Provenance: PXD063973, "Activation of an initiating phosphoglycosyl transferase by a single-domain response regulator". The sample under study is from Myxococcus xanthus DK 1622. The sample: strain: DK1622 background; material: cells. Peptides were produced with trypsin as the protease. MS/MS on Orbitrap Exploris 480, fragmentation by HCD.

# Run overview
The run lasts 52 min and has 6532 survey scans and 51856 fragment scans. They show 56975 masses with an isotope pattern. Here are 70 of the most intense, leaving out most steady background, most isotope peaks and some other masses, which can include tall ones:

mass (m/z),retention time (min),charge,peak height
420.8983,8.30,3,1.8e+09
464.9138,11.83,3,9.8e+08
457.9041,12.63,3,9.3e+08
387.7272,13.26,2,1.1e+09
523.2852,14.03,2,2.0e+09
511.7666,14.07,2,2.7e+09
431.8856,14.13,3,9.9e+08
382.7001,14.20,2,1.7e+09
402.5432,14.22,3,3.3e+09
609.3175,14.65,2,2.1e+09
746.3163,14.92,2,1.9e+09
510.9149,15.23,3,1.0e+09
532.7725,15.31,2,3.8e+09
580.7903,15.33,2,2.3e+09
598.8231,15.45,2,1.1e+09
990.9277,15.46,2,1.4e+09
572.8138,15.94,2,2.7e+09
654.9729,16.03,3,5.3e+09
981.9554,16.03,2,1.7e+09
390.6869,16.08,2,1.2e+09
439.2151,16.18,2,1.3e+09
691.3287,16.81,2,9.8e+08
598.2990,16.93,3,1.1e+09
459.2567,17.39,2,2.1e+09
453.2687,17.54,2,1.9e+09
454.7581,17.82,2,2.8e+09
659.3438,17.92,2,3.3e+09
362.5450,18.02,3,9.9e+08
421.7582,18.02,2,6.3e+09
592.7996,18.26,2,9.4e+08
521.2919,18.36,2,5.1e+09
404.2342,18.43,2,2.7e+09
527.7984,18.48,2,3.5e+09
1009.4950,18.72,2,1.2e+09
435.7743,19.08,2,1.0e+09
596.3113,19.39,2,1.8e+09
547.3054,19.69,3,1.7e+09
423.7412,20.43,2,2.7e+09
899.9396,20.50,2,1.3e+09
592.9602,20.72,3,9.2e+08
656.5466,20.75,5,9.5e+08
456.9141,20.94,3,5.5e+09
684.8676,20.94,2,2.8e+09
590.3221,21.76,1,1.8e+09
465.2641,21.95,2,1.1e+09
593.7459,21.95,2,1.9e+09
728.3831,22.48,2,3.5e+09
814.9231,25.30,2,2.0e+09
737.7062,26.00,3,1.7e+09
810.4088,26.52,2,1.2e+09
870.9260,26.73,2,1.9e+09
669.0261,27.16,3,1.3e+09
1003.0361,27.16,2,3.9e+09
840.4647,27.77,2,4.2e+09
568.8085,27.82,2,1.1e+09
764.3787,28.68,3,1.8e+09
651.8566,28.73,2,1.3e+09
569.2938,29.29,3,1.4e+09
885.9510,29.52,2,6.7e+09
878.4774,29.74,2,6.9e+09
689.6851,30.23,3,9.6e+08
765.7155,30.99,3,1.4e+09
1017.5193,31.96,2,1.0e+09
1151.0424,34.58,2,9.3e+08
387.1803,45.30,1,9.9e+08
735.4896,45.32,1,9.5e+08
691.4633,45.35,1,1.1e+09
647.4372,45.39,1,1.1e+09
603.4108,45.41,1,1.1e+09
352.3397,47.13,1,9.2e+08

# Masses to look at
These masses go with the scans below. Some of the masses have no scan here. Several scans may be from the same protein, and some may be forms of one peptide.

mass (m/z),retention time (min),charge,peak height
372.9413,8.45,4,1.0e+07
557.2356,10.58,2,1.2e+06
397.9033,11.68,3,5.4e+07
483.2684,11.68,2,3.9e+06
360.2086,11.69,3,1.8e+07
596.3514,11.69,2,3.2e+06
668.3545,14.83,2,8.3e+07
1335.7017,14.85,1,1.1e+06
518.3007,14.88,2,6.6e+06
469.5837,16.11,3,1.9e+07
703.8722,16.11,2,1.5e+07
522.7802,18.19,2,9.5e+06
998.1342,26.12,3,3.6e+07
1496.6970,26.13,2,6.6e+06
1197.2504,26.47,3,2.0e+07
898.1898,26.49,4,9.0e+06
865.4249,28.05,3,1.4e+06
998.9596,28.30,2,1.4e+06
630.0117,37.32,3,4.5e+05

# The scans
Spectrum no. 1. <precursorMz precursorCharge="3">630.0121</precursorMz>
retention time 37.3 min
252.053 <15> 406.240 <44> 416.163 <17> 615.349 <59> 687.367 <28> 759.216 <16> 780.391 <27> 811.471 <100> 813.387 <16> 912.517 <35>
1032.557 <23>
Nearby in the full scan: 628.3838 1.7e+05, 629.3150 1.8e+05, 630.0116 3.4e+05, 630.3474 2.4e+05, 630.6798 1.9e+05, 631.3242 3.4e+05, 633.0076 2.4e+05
Peak annotations: 615.35 = y5 | 811.47 = y7 | 406.24 = y7++ | 912.52 = y8 | 780.39 = b7
Leading candidate: VLTDGFFPVTPVTELPR
How sure: fairly confident, 90%
Protein: Heat shock protein 70 family protein (MXAN_5322, Q1D1K1)

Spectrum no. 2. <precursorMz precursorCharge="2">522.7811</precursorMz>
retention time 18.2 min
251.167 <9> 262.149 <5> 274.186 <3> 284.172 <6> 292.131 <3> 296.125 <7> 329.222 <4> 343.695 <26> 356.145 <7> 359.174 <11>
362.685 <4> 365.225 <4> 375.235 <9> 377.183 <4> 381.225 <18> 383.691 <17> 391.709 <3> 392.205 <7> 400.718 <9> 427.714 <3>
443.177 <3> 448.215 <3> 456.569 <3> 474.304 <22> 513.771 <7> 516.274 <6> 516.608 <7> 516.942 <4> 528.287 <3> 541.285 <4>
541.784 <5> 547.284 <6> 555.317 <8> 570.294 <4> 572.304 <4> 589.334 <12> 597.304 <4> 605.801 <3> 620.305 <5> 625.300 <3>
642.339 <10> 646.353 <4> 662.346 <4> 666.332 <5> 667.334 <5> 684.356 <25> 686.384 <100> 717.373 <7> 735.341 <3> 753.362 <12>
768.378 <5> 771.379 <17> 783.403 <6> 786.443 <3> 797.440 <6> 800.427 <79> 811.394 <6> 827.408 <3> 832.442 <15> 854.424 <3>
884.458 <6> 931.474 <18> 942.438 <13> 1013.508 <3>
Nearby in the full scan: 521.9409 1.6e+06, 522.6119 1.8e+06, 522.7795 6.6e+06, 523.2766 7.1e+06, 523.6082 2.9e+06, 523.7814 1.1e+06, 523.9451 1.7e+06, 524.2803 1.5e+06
Peak annotations: 274.19 = y2 | 375.24 = y3 | 474.30 = y4 | 589.33 = y5 | 686.38 = y6 | 343.70 = y6++ | 800.43 = y7 | 400.72 = y7++ | 931.47 = y8 | 359.17 = b3 | 771.38 = b7 | 572.30 = y5-NH3 | 783.40 = y7-NH3 | 391.71 = y7-H2O++ | 392.21 = y7-NH3++ | 753.36 = b7-H2O | 513.77 = precursor-H2O++
Leading candidate: LMNPDVTVR
How sure: confident, 99%
Protein: Molybdopterin oxidoreductase, iron-sulfur binding subunit (MXAN_6079, Q1CZF9)

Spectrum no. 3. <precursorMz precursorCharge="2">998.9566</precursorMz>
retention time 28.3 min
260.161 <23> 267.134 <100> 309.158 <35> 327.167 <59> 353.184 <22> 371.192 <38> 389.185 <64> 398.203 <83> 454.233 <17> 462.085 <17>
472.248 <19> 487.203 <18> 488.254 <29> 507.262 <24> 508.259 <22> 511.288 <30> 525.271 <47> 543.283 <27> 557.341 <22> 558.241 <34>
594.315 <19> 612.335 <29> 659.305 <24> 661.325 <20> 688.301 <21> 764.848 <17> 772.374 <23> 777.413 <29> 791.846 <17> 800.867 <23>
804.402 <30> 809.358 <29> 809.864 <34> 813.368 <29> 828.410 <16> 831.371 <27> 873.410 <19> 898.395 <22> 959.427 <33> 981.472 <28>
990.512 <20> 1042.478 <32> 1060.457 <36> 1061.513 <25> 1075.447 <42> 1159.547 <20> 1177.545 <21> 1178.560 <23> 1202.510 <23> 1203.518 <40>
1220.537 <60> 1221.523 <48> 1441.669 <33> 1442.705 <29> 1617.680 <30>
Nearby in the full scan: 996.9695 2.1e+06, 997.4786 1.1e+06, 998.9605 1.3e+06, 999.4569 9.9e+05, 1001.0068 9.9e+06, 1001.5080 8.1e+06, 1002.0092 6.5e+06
Peak annotations: 267.13 = y2 | 777.41 = y7 | 371.19 = b3 | 472.25 = b4 | 543.28 = b5 | 831.37 = b7 | 959.43 = b8 | 1060.46 = b9 | 1617.68 = b14 | 353.18 = b3-H2O | 454.23 = b4-H2O | 525.27 = b5-H2O | 813.37 = b7-H2O | 1042.48 = b9-H2O | 1202.51 = b10-H2O | 309.16 = internal PTQ-H2O | 327.17 = internal PTQ | 398.20 = internal PTQA | 511.29 = internal PTQAI | 612.34 = internal PTQAIT
Leading candidate: ELQTAC[+57.0215]QQTC[+57.0215]PTQAITF
How sure: confident, 99%
Protein: Molybdopterin oxidoreductase, iron-sulfur binding subunit (MXAN_6079, Q1CZF9)

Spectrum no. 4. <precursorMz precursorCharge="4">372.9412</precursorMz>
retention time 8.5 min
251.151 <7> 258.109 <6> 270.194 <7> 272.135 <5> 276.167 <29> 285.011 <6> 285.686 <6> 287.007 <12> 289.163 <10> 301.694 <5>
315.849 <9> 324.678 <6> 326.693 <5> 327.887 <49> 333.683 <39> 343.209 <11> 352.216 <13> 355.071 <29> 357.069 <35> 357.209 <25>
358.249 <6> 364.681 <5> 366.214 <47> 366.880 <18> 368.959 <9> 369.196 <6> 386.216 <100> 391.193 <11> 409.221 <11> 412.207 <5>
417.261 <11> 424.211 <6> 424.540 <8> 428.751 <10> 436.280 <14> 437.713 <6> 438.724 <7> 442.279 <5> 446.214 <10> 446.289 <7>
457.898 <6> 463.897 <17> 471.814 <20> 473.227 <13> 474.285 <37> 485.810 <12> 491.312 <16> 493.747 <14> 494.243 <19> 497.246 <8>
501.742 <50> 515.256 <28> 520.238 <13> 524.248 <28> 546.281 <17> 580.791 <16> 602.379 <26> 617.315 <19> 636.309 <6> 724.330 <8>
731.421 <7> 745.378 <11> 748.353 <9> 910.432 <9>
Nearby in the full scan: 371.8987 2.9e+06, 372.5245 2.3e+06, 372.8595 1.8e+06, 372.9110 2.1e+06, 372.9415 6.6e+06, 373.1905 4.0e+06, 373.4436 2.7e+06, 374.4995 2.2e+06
Peak annotations: 333.68 = y5++ | 391.19 = y6++ | 910.43 = y7 | 524.25 = y8++ | 580.79 = y9++ | 463.90 = y11+++ | 412.21 = b7++ | 324.68 = y5-H2O++ | 636.31 = y10-NH3++
Leading candidate: VTQLHEDERAYK
How sure: fairly confident, 90%
Protein: Molybdopterin oxidoreductase, iron-sulfur binding subunit (MXAN_6079, Q1CZF9)
Likely co-fragmented peptide: RLFGKEPNR/3 at m/z 372.88, with 270.19 = b2 | 289.16 = y2 | 386.22 = y3 | 417.26 = b3 | 474.29 = b4 | 515.26 = y4 | 602.38 = b5 | 731.42 = b6

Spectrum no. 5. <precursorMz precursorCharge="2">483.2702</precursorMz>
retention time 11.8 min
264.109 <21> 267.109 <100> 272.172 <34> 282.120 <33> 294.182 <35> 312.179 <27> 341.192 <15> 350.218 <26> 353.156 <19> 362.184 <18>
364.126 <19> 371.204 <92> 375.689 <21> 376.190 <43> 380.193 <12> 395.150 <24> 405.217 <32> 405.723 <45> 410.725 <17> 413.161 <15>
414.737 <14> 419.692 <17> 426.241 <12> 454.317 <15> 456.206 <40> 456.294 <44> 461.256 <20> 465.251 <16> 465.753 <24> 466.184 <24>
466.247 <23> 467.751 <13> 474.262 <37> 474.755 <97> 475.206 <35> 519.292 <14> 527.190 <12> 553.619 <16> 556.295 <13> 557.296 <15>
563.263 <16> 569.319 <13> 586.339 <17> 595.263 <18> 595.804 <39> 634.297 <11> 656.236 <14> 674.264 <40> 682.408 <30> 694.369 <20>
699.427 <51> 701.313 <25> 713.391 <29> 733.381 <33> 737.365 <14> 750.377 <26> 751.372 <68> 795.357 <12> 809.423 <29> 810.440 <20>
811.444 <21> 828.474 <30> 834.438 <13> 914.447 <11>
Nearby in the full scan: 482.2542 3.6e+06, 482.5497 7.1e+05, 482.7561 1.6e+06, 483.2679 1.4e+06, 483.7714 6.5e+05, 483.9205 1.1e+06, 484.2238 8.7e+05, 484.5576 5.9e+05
Peak annotations: 272.17 = y2 | 586.34 = y5 | 699.43 = y6 | 350.22 = y6++ | 828.47 = y7 | 414.74 = y7++ | 267.11 = b2 | 380.19 = b3 | 694.37 = b6 | 569.32 = y5-NH3 | 682.41 = y6-NH3 | 811.44 = y7-NH3 | 362.18 = b3-H2O | 474.26 = precursor-H2O++ | 474.76 = precursor-NH3++
Leading candidate: HELGTRPR
How sure: fairly confident, 90%
Protein: Molybdopterin oxidoreductase, iron-sulfur binding subunit (MXAN_6079, Q1CZF9)

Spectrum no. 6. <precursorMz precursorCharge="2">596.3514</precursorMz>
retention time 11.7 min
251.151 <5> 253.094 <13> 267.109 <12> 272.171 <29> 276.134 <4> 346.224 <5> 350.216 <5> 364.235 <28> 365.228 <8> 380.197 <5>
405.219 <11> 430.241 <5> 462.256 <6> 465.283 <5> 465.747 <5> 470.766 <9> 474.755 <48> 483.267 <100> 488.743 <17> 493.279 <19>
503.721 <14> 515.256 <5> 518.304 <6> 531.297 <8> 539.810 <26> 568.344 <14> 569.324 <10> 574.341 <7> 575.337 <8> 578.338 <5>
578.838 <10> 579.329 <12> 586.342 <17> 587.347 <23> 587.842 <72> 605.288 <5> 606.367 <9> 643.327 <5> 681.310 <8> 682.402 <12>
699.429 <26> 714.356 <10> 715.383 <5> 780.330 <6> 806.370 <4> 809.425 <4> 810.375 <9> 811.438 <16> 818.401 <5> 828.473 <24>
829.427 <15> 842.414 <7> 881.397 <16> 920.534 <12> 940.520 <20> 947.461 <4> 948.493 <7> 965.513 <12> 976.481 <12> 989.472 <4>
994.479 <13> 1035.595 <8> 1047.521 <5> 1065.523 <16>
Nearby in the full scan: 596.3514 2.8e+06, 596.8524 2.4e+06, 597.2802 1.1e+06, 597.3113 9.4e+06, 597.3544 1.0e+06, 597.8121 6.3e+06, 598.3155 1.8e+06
Relative to scan 5, this peptide measures about 226.16 Da heavier. The two peak together, so the shorter may have broken off the longer in the ion source. The peaks in common include scan 5's y2, y5, y6, y6++ and y7. Moved by the same mass: that scan's b2 to 493.28 (b4 here), b3 to 606.37 (b5 here), b6 to 920.53 (b8 here).
Peak annotations: 272.17 = y2 | 586.34 = y5 | 699.43 = y6 | 350.22 = y6++ | 828.47 = y7 | 483.27 = y8++ | 539.81 = y9++ | 364.24 = b3 | 493.28 = b4 | 606.37 = b5 | 920.53 = b8 | 569.32 = y5-NH3 | 682.40 = y6-NH3 | 811.44 = y7-NH3 | 948.49 = y8-NH3 | 474.76 = y8-NH3++ | 531.30 = y9-NH3++ | 346.22 = b3-H2O | 465.28 = a4 | 587.35 = precursor-H2O++ | 587.84 = precursor-NH3++ | 251.15 = internal LH | 267.11 = internal HE
Leading candidate: LLHELGTRPR
How sure: confident, 99%
Protein: Molybdopterin oxidoreductase, iron-sulfur binding subunit (MXAN_6079, Q1CZF9)
Likely co-fragmented peptide: KALAESGGDFAK/2 at m/z 597.31, with 881.40 = y9 | 976.48 = b10 | 994.48 = y10 | 1065.52 = y11

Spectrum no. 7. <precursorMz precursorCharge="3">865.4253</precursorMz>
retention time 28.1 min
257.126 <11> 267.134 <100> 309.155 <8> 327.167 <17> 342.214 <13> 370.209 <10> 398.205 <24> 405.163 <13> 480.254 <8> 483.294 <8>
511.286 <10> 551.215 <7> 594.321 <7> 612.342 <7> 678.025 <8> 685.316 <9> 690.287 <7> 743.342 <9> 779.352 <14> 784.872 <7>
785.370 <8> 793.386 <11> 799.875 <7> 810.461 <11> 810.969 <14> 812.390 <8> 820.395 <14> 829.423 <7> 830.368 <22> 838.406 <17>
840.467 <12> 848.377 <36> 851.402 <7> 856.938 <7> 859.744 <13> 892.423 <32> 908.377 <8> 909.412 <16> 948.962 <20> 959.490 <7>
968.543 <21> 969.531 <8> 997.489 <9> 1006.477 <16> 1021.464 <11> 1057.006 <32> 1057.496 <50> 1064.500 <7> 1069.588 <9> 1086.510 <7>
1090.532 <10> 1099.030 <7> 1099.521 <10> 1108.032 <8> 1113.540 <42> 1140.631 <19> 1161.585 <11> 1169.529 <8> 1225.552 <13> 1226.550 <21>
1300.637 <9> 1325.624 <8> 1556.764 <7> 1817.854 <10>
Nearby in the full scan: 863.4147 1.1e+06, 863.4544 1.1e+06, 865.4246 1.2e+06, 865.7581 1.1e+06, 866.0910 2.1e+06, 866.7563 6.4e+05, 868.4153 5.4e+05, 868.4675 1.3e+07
Compared with scan 3, the neutral mass is about 597.36 Da heavier. Recurring here: that scan's y2. Shifted by that mass: scan 3's b3 to 968.54 (b8 here), b4 to 1069.59 (b9 here), b5 to 1140.63 (b10 here), b8 to 1556.76 (b13 here).
Peak annotations: 267.13 = y2 | 840.47 = b7 | 968.54 = b8 | 1069.59 = b9 | 1140.63 = b10 | 1300.64 = b11 | 1556.76 = b13 | 829.42 = b14++ | 1817.85 = b15 | 909.41 = b15++ | 1108.03 = b19++ | 1021.46 = y9-NH3 | 820.40 = b14-H2O++ | 948.96 = b16-H2O++ | 1099.03 = b19-H2O++ | 1099.52 = b19-NH3++ | 859.74 = precursor-NH3+++ | 309.16 = internal PTQ-H2O | 327.17 = internal PTQ | 398.21 = internal PTQA | 511.29 = internal PTQAI
Leading candidate: LINEKELQTAC[+57.0215]QQTC[+57.0215]PTQAITF
How sure: fairly confident, 90%
Protein: Molybdopterin oxidoreductase, iron-sulfur binding subunit (MXAN_6079, Q1CZF9)

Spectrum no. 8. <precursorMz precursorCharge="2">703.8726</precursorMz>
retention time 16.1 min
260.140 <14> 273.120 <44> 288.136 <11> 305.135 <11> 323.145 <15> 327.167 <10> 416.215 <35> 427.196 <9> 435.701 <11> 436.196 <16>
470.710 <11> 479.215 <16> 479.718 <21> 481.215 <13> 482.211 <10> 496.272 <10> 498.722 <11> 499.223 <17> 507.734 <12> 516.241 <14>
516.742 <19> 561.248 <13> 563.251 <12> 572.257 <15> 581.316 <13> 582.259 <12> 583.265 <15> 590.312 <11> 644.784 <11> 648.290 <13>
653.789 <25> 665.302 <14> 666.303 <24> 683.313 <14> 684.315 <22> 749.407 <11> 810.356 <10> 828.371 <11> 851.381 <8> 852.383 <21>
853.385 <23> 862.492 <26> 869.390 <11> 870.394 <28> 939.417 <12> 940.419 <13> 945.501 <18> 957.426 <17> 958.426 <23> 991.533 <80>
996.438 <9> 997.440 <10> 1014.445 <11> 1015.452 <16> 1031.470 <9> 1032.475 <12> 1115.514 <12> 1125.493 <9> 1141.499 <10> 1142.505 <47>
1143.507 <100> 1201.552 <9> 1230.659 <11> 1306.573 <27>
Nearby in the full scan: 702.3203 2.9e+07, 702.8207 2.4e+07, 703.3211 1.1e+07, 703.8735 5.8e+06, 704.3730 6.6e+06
Peak annotations: 416.22 = y5 | 581.32 = b5 | 749.41 = b7 | 862.49 = b8 | 991.53 = b9 | 496.27 = b9++ | 1230.66 = b12
Leading candidate: VRNPNPALEPAASA
How sure: fairly confident, 85%
Other contenders: anything else (doubtful, 15%)
Protein: Molybdopterin oxidoreductase, iron-sulfur binding subunit (MXAN_6079, Q1CZF9)

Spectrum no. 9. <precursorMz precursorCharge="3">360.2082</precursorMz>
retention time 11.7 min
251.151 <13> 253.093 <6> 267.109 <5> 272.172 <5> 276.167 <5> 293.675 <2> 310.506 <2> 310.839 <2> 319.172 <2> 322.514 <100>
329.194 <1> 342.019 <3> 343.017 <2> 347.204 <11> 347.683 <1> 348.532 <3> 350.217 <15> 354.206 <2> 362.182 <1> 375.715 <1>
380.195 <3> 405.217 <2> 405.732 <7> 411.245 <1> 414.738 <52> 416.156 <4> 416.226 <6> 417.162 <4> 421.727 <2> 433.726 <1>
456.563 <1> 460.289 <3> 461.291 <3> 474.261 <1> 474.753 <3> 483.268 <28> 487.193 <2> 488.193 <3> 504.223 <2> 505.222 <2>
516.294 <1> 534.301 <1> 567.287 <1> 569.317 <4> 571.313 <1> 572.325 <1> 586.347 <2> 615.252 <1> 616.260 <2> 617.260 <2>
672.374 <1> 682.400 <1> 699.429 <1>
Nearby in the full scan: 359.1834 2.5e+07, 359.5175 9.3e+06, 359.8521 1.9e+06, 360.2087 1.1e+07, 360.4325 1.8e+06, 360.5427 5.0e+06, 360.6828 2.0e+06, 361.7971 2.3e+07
Compared with scan 5, this peptide measures about 113.08 Da heavier. The two peak together, so the shorter may have broken off the longer in the ion source. Recurring here: scan 5's y2, y5, y6, y6++ and y7++. Moved by the same mass: scan 5's b2 to 380.20 (b3 here).
Peak annotations: 272.17 = y2 | 586.35 = y5 | 293.68 = y5++ | 699.43 = y6 | 350.22 = y6++ | 414.74 = y7++ | 483.27 = y8++ | 322.51 = y8+++ | 251.15 = b2 | 380.20 = b3 | 411.25 = y3-NH3 | 569.32 = y5-NH3 | 682.40 = y6-NH3 | 405.73 = y7-H2O++ | 474.26 = y8-H2O++ | 474.75 = y8-NH3++ | 362.18 = b3-H2O | 354.21 = precursor-H2O+++ | 267.11 = internal HE
Leading candidate: LHELGTRPR
How sure: confident, 99%
Protein: Molybdopterin oxidoreductase, iron-sulfur binding subunit (MXAN_6079, Q1CZF9)

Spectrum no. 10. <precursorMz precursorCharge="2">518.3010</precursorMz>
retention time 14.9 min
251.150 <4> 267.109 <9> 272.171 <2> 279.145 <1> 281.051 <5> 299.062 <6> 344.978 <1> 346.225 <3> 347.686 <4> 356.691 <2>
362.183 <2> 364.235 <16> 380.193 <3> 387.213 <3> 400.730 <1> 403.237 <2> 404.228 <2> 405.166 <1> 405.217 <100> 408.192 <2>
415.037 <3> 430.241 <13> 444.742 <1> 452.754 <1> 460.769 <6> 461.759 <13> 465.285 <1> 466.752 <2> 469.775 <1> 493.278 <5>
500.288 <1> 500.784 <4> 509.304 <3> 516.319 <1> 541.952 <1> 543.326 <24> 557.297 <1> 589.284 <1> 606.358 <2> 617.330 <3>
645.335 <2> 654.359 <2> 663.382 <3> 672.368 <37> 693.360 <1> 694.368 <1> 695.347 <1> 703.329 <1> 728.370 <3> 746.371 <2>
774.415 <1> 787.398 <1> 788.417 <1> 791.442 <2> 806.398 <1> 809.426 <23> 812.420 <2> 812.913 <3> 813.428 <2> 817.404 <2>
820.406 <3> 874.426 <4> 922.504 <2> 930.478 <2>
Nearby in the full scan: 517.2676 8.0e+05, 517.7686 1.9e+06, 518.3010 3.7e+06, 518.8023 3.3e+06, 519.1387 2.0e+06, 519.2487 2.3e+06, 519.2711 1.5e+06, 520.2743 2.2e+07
Relative to scan 6, the neutral mass is about 156.10 Da lighter. The peaks in common include that scan's b3, b4 and b5. Moved by the same mass, divided by the ion's charge: scan 6's y5 to 430.24 (y4 here), y6 to 543.33 (y5 here), y7 to 672.37 (y6 here), y8++ to 405.22 (y7++ here), y9++ to 461.76 (y8++ here).
Peak annotations: 272.17 = y2 | 430.24 = y4 | 543.33 = y5 | 672.37 = y6 | 809.43 = y7 | 405.22 = y7++ | 922.50 = y8 | 461.76 = y8++ | 364.24 = b3 | 493.28 = b4 | 606.36 = b5 | 663.38 = b6 | 460.77 = b8++ | 654.36 = y6-H2O | 452.75 = y8-H2O++ | 346.23 = b3-H2O | 465.29 = a4 | 251.15 = internal LH | 267.11 = internal HE | 362.18 = internal LHE-H2O | 380.19 = internal LHE
Leading candidate: LLHELGTRP
How sure: confident, 99%
Protein: Molybdopterin oxidoreductase, iron-sulfur binding subunit (MXAN_6079, Q1CZF9)

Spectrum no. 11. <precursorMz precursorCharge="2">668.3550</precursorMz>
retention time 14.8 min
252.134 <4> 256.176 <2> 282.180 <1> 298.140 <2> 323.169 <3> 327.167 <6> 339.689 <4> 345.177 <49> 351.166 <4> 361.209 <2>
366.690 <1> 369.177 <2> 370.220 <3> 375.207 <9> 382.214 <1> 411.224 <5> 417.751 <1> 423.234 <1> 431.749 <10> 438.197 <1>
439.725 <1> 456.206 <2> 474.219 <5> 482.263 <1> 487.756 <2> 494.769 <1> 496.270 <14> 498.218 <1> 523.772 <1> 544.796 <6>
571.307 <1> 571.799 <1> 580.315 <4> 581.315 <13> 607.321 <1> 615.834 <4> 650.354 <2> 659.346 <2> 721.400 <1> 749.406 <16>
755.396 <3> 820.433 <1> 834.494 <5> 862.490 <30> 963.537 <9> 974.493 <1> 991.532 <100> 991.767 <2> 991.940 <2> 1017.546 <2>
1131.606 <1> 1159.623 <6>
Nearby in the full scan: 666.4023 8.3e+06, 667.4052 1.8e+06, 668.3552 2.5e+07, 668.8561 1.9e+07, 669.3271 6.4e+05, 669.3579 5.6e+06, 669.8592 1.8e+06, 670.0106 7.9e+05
Compared with scan 8, this peptide measures about 71.04 Da lighter. Shared peaks include that scan's b5, b7, b8, b9 and b9++. Shifted by that mass: scan 8's b12 to 1159.62 (b11 here), y5 to 345.18 (y4 here).
Peak annotations: 345.18 = y4 | 474.22 = y5 | 755.40 = y8 | 256.18 = b2 | 370.22 = b3 | 581.32 = b5 | 339.69 = b6++ | 749.41 = b7 | 375.21 = b7++ | 862.49 = b8 | 431.75 = b8++ | 991.53 = b9 | 496.27 = b9++ | 544.80 = b10++ | 1159.62 = b11 | 580.32 = b11++ | 615.83 = b12++ | 327.17 = y4-H2O | 456.21 = y5-H2O | 366.69 = b7-NH3++ | 423.23 = b8-NH3++ | 487.76 = b9-NH3++ | 571.31 = b11-H2O++ | 571.80 = b11-NH3++ | 607.32 = b12-NH3++ | 834.49 = a8 | 963.54 = a9 | 659.35 = precursor-H2O++ | 282.18 = internal PAL | 298.14 = internal EPA | 369.18 = internal EPAA | 411.22 = internal PALE
Leading candidate: VRNPNPALEPAAS
How sure: confident, 99%
Protein: Molybdopterin oxidoreductase, iron-sulfur binding subunit (MXAN_6079, Q1CZF9)

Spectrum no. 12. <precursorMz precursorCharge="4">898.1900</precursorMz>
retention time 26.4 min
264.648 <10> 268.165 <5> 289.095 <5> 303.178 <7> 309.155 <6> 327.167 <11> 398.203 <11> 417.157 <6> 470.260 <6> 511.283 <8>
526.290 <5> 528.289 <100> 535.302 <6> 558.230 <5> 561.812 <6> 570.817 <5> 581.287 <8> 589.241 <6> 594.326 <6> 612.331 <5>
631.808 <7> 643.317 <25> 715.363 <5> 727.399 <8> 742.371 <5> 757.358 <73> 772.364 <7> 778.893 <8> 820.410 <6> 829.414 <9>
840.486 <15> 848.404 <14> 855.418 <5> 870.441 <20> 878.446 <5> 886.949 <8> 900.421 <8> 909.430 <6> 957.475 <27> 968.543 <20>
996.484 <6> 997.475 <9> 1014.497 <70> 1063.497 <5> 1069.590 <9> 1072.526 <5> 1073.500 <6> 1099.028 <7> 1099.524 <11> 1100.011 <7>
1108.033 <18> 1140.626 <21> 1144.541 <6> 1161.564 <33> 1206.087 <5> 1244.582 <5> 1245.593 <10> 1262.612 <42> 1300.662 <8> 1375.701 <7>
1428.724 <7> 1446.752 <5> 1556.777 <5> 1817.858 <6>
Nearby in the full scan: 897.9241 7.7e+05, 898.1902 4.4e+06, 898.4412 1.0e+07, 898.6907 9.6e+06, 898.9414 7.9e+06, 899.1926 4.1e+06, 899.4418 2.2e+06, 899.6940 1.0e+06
Against scan 7, the neutral mass is about 995.48 Da heavier. Shared peaks include scan 7's b9, b10, b11, b13, b14++, b15, b15++ and b19++. Shifted by that mass: that scan's y2 to 1262.61 (y11 here).
Peak annotations: 303.18 = y2 | 528.29 = y4 | 264.65 = y4++ | 643.32 = y5 | 757.36 = y6 | 870.44 = y7 | 957.48 = y8 | 1014.50 = y9 | 1161.56 = y10 | 581.29 = y10++ | 1262.61 = y11 | 631.81 = y11++ | 1375.70 = y12 | 886.95 = y16++ | 470.26 = b4 | 727.40 = b6 | 840.49 = b7 | 968.54 = b8 | 1069.59 = b9 | 535.30 = b9++ | 1140.63 = b10 | 570.82 = b10++ | 1300.66 = b11 | 1428.72 = b12 | 1556.78 = b13 | 778.89 = b13++ | 829.41 = b14++ | 1817.86 = b15 | 909.43 = b15++ | 1108.03 = b19++ | 996.48 = y9-H2O | 997.48 = y9-NH3 | 1144.54 = y10-NH3 | 1245.59 = y11-NH3 | 715.36 = y13-NH3++ | 878.45 = y16-NH3++ | 526.29 = b9-H2O++ | 561.81 = b10-H2O++ | 820.41 = b14-H2O++ | 900.42 = b15-H2O++ | 1063.50 = b18-H2O++ | 1099.03 = b19-H2O++ | 1099.52 = b19-NH3++ | 1206.09 = b21-H2O++ | 289.10 = internal C[+57.0215]Q | 309.16 = internal PTQ-H2O | 327.17 = internal PTQ | 398.20 = internal PTQA | 417.16 = internal C[+57.0215]QQ | 612.33 = internal PTQAIT
Leading candidate: LINEKELQTAC[+57.0215]QQTC[+57.0215]PTQAITFGSLNDPQQR
How sure: confident, 99%
Protein: Molybdopterin oxidoreductase, iron-sulfur binding subunit (MXAN_6079, Q1CZF9)

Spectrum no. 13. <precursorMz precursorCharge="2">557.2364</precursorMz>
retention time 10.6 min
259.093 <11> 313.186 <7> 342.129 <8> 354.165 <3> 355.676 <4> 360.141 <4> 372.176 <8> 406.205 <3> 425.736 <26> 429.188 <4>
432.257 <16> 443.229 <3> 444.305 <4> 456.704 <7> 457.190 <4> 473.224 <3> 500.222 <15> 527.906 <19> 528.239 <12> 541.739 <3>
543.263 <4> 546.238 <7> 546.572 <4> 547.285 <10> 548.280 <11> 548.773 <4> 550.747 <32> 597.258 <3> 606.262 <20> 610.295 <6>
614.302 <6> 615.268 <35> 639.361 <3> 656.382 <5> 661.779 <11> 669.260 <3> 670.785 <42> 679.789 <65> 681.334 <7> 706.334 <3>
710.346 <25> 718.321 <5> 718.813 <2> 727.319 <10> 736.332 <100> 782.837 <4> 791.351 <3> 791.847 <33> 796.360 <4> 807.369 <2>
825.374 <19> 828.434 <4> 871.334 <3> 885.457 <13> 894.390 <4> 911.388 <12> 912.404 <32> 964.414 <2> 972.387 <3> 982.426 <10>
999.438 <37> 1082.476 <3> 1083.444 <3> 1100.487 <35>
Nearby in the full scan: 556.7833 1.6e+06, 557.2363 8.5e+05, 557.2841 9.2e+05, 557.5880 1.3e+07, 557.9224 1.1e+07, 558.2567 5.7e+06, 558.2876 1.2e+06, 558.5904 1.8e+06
Peak annotations: 610.30 = y5 | 681.33 = y6 | 796.36 = y7 | 911.39 = y8 | 982.43 = y9 | 964.41 = y9-H2O
Leading candidate: MADDATNYGR
How sure: fairly confident, 85%
Other contenders: anything else (doubtful, 15%)
Protein: Biopolymer transport protein, ExbD/TolR family (MXAN_1446, Q1DCC0)

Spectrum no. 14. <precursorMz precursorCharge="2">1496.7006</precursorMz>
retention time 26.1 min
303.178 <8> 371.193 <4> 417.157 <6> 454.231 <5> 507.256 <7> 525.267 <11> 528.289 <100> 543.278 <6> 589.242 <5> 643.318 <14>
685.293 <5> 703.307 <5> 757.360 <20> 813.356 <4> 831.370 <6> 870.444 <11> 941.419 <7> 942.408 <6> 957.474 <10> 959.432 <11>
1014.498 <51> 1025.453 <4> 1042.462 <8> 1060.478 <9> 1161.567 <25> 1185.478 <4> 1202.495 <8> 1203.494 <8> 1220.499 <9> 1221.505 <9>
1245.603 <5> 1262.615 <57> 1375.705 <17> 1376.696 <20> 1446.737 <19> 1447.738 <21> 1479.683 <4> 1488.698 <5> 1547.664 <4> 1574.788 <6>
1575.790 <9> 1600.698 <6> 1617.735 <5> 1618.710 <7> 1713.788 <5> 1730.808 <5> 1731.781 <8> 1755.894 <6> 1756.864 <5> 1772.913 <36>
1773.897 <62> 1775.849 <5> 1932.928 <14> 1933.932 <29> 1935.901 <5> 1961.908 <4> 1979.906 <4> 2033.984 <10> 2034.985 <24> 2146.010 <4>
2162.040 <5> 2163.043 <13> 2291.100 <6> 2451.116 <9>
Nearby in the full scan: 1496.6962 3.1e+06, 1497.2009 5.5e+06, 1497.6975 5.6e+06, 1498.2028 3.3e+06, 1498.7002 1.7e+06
Relative to scan 12, the neutral mass is about 597.34 Da lighter. Shared peaks include scan 12's y5, y6, y7, y8, y9, y10, y11 and y12. Moved by the same mass: that scan's b8 to 371.19 (b3 here), b10 to 543.28 (b5 here), b11 to 703.31 (b6 here), b12 to 831.37 (b7 here), b13 to 959.43 (b8 here).
Peak annotations: 303.18 = y2 | 528.29 = y4 | 643.32 = y5 | 757.36 = y6 | 870.44 = y7 | 957.47 = y8 | 1014.50 = y9 | 1161.57 = y10 | 1262.62 = y11 | 1375.71 = y12 | 1446.74 = y13 | 1574.79 = y14 | 1772.91 = y16 | 1932.93 = y17 | 2033.98 = y18 | 2162.04 = y19 | 371.19 = b3 | 543.28 = b5 | 703.31 = b6 | 831.37 = b7 | 959.43 = b8 | 1060.48 = b9 | 1220.50 = b10 | 454.23 = b4-H2O | 525.27 = b5-H2O | 685.29 = b6-H2O | 813.36 = b7-H2O | 941.42 = b8-H2O | 942.41 = b8-NH3 | 1042.46 = b9-H2O | 1202.50 = b10-H2O | 417.16 = internal C[+57.0215]QQ | 1203.49 = b10-H2O iso1 | 1221.51 = b10 iso1 | 1447.74 = y13 iso1 | 1575.79 = y14 iso1 | 1933.93 = y17 iso1 | 2034.99 = y18 iso1
Leading candidate: ELQTAC[+57.0215]QQTC[+57.0215]PTQAITFGSLNDPQQR
How sure: confident, 99%
Protein: Molybdopterin oxidoreductase, iron-sulfur binding subunit (MXAN_6079, Q1CZF9)

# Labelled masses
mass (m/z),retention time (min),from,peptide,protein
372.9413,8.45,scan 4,VTQLHEDERAYK,"Molybdopterin oxidoreductase, iron-sulfur binding subunit (Q1CZF9)"
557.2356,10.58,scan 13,MADDATNYGR,"Biopolymer transport protein, ExbD/TolR family (Q1DCC0)"
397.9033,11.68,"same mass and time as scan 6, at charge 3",LLHELGTRPR,"Molybdopterin oxidoreductase, iron-sulfur binding subunit (Q1CZF9)"
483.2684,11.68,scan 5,HELGTRPR,"Molybdopterin oxidoreductase, iron-sulfur binding subunit (Q1CZF9)"
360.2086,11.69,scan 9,LHELGTRPR,"Molybdopterin oxidoreductase, iron-sulfur binding subunit (Q1CZF9)"
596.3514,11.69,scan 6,LLHELGTRPR,"Molybdopterin oxidoreductase, iron-sulfur binding subunit (Q1CZF9)"
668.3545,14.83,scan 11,VRNPNPALEPAAS,"Molybdopterin oxidoreductase, iron-sulfur binding subunit (Q1CZF9)"
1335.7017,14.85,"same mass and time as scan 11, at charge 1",VRNPNPALEPAAS,"Molybdopterin oxidoreductase, iron-sulfur binding subunit (Q1CZF9)"
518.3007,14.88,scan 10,LLHELGTRP,"Molybdopterin oxidoreductase, iron-sulfur binding subunit (Q1CZF9)"
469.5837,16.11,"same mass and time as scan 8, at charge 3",VRNPNPALEPAASA,"Molybdopterin oxidoreductase, iron-sulfur binding subunit (Q1CZF9)"
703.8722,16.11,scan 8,VRNPNPALEPAASA,"Molybdopterin oxidoreductase, iron-sulfur binding subunit (Q1CZF9)"
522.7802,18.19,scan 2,LMNPDVTVR,"Molybdopterin oxidoreductase, iron-sulfur binding subunit (Q1CZF9)"
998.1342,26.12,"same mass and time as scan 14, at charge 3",ELQTAC[+57.0215]QQTC[+57.0215]PTQAITFGSLNDPQQR,"Molybdopterin oxidoreductase, iron-sulfur binding subunit (Q1CZF9)"
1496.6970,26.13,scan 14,ELQTAC[+57.0215]QQTC[+57.0215]PTQAITFGSLNDPQQR,"Molybdopterin oxidoreductase, iron-sulfur binding subunit (Q1CZF9)"
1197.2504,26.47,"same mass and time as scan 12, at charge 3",LINEKELQTAC[+57.0215]QQTC[+57.0215]PTQAITFGSLNDPQQR,"Molybdopterin oxidoreductase, iron-sulfur binding subunit (Q1CZF9)"
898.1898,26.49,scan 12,LINEKELQTAC[+57.0215]QQTC[+57.0215]PTQAITFGSLNDPQQR,"Molybdopterin oxidoreductase, iron-sulfur binding subunit (Q1CZF9)"
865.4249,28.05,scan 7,LINEKELQTAC[+57.0215]QQTC[+57.0215]PTQAITF,"Molybdopterin oxidoreductase, iron-sulfur binding subunit (Q1CZF9)"
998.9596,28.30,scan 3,ELQTAC[+57.0215]QQTC[+57.0215]PTQAITF,"Molybdopterin oxidoreductase, iron-sulfur binding subunit (Q1CZF9)"
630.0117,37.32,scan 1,VLTDGFFPVTPVTELPR,Heat shock protein 70 family protein (Q1D1K1)

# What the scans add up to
- Scans 2, 3, 4, 5, 6, 7, 8, 9, 10, 11, 12 and 14: 12 peptides of Molybdopterin oxidoreductase, iron-sulfur binding subunit (MXAN_6079, Q1CZF9). These scans cover residues 949-957, 985-1037 and 1044-1057 of its 1064 residues.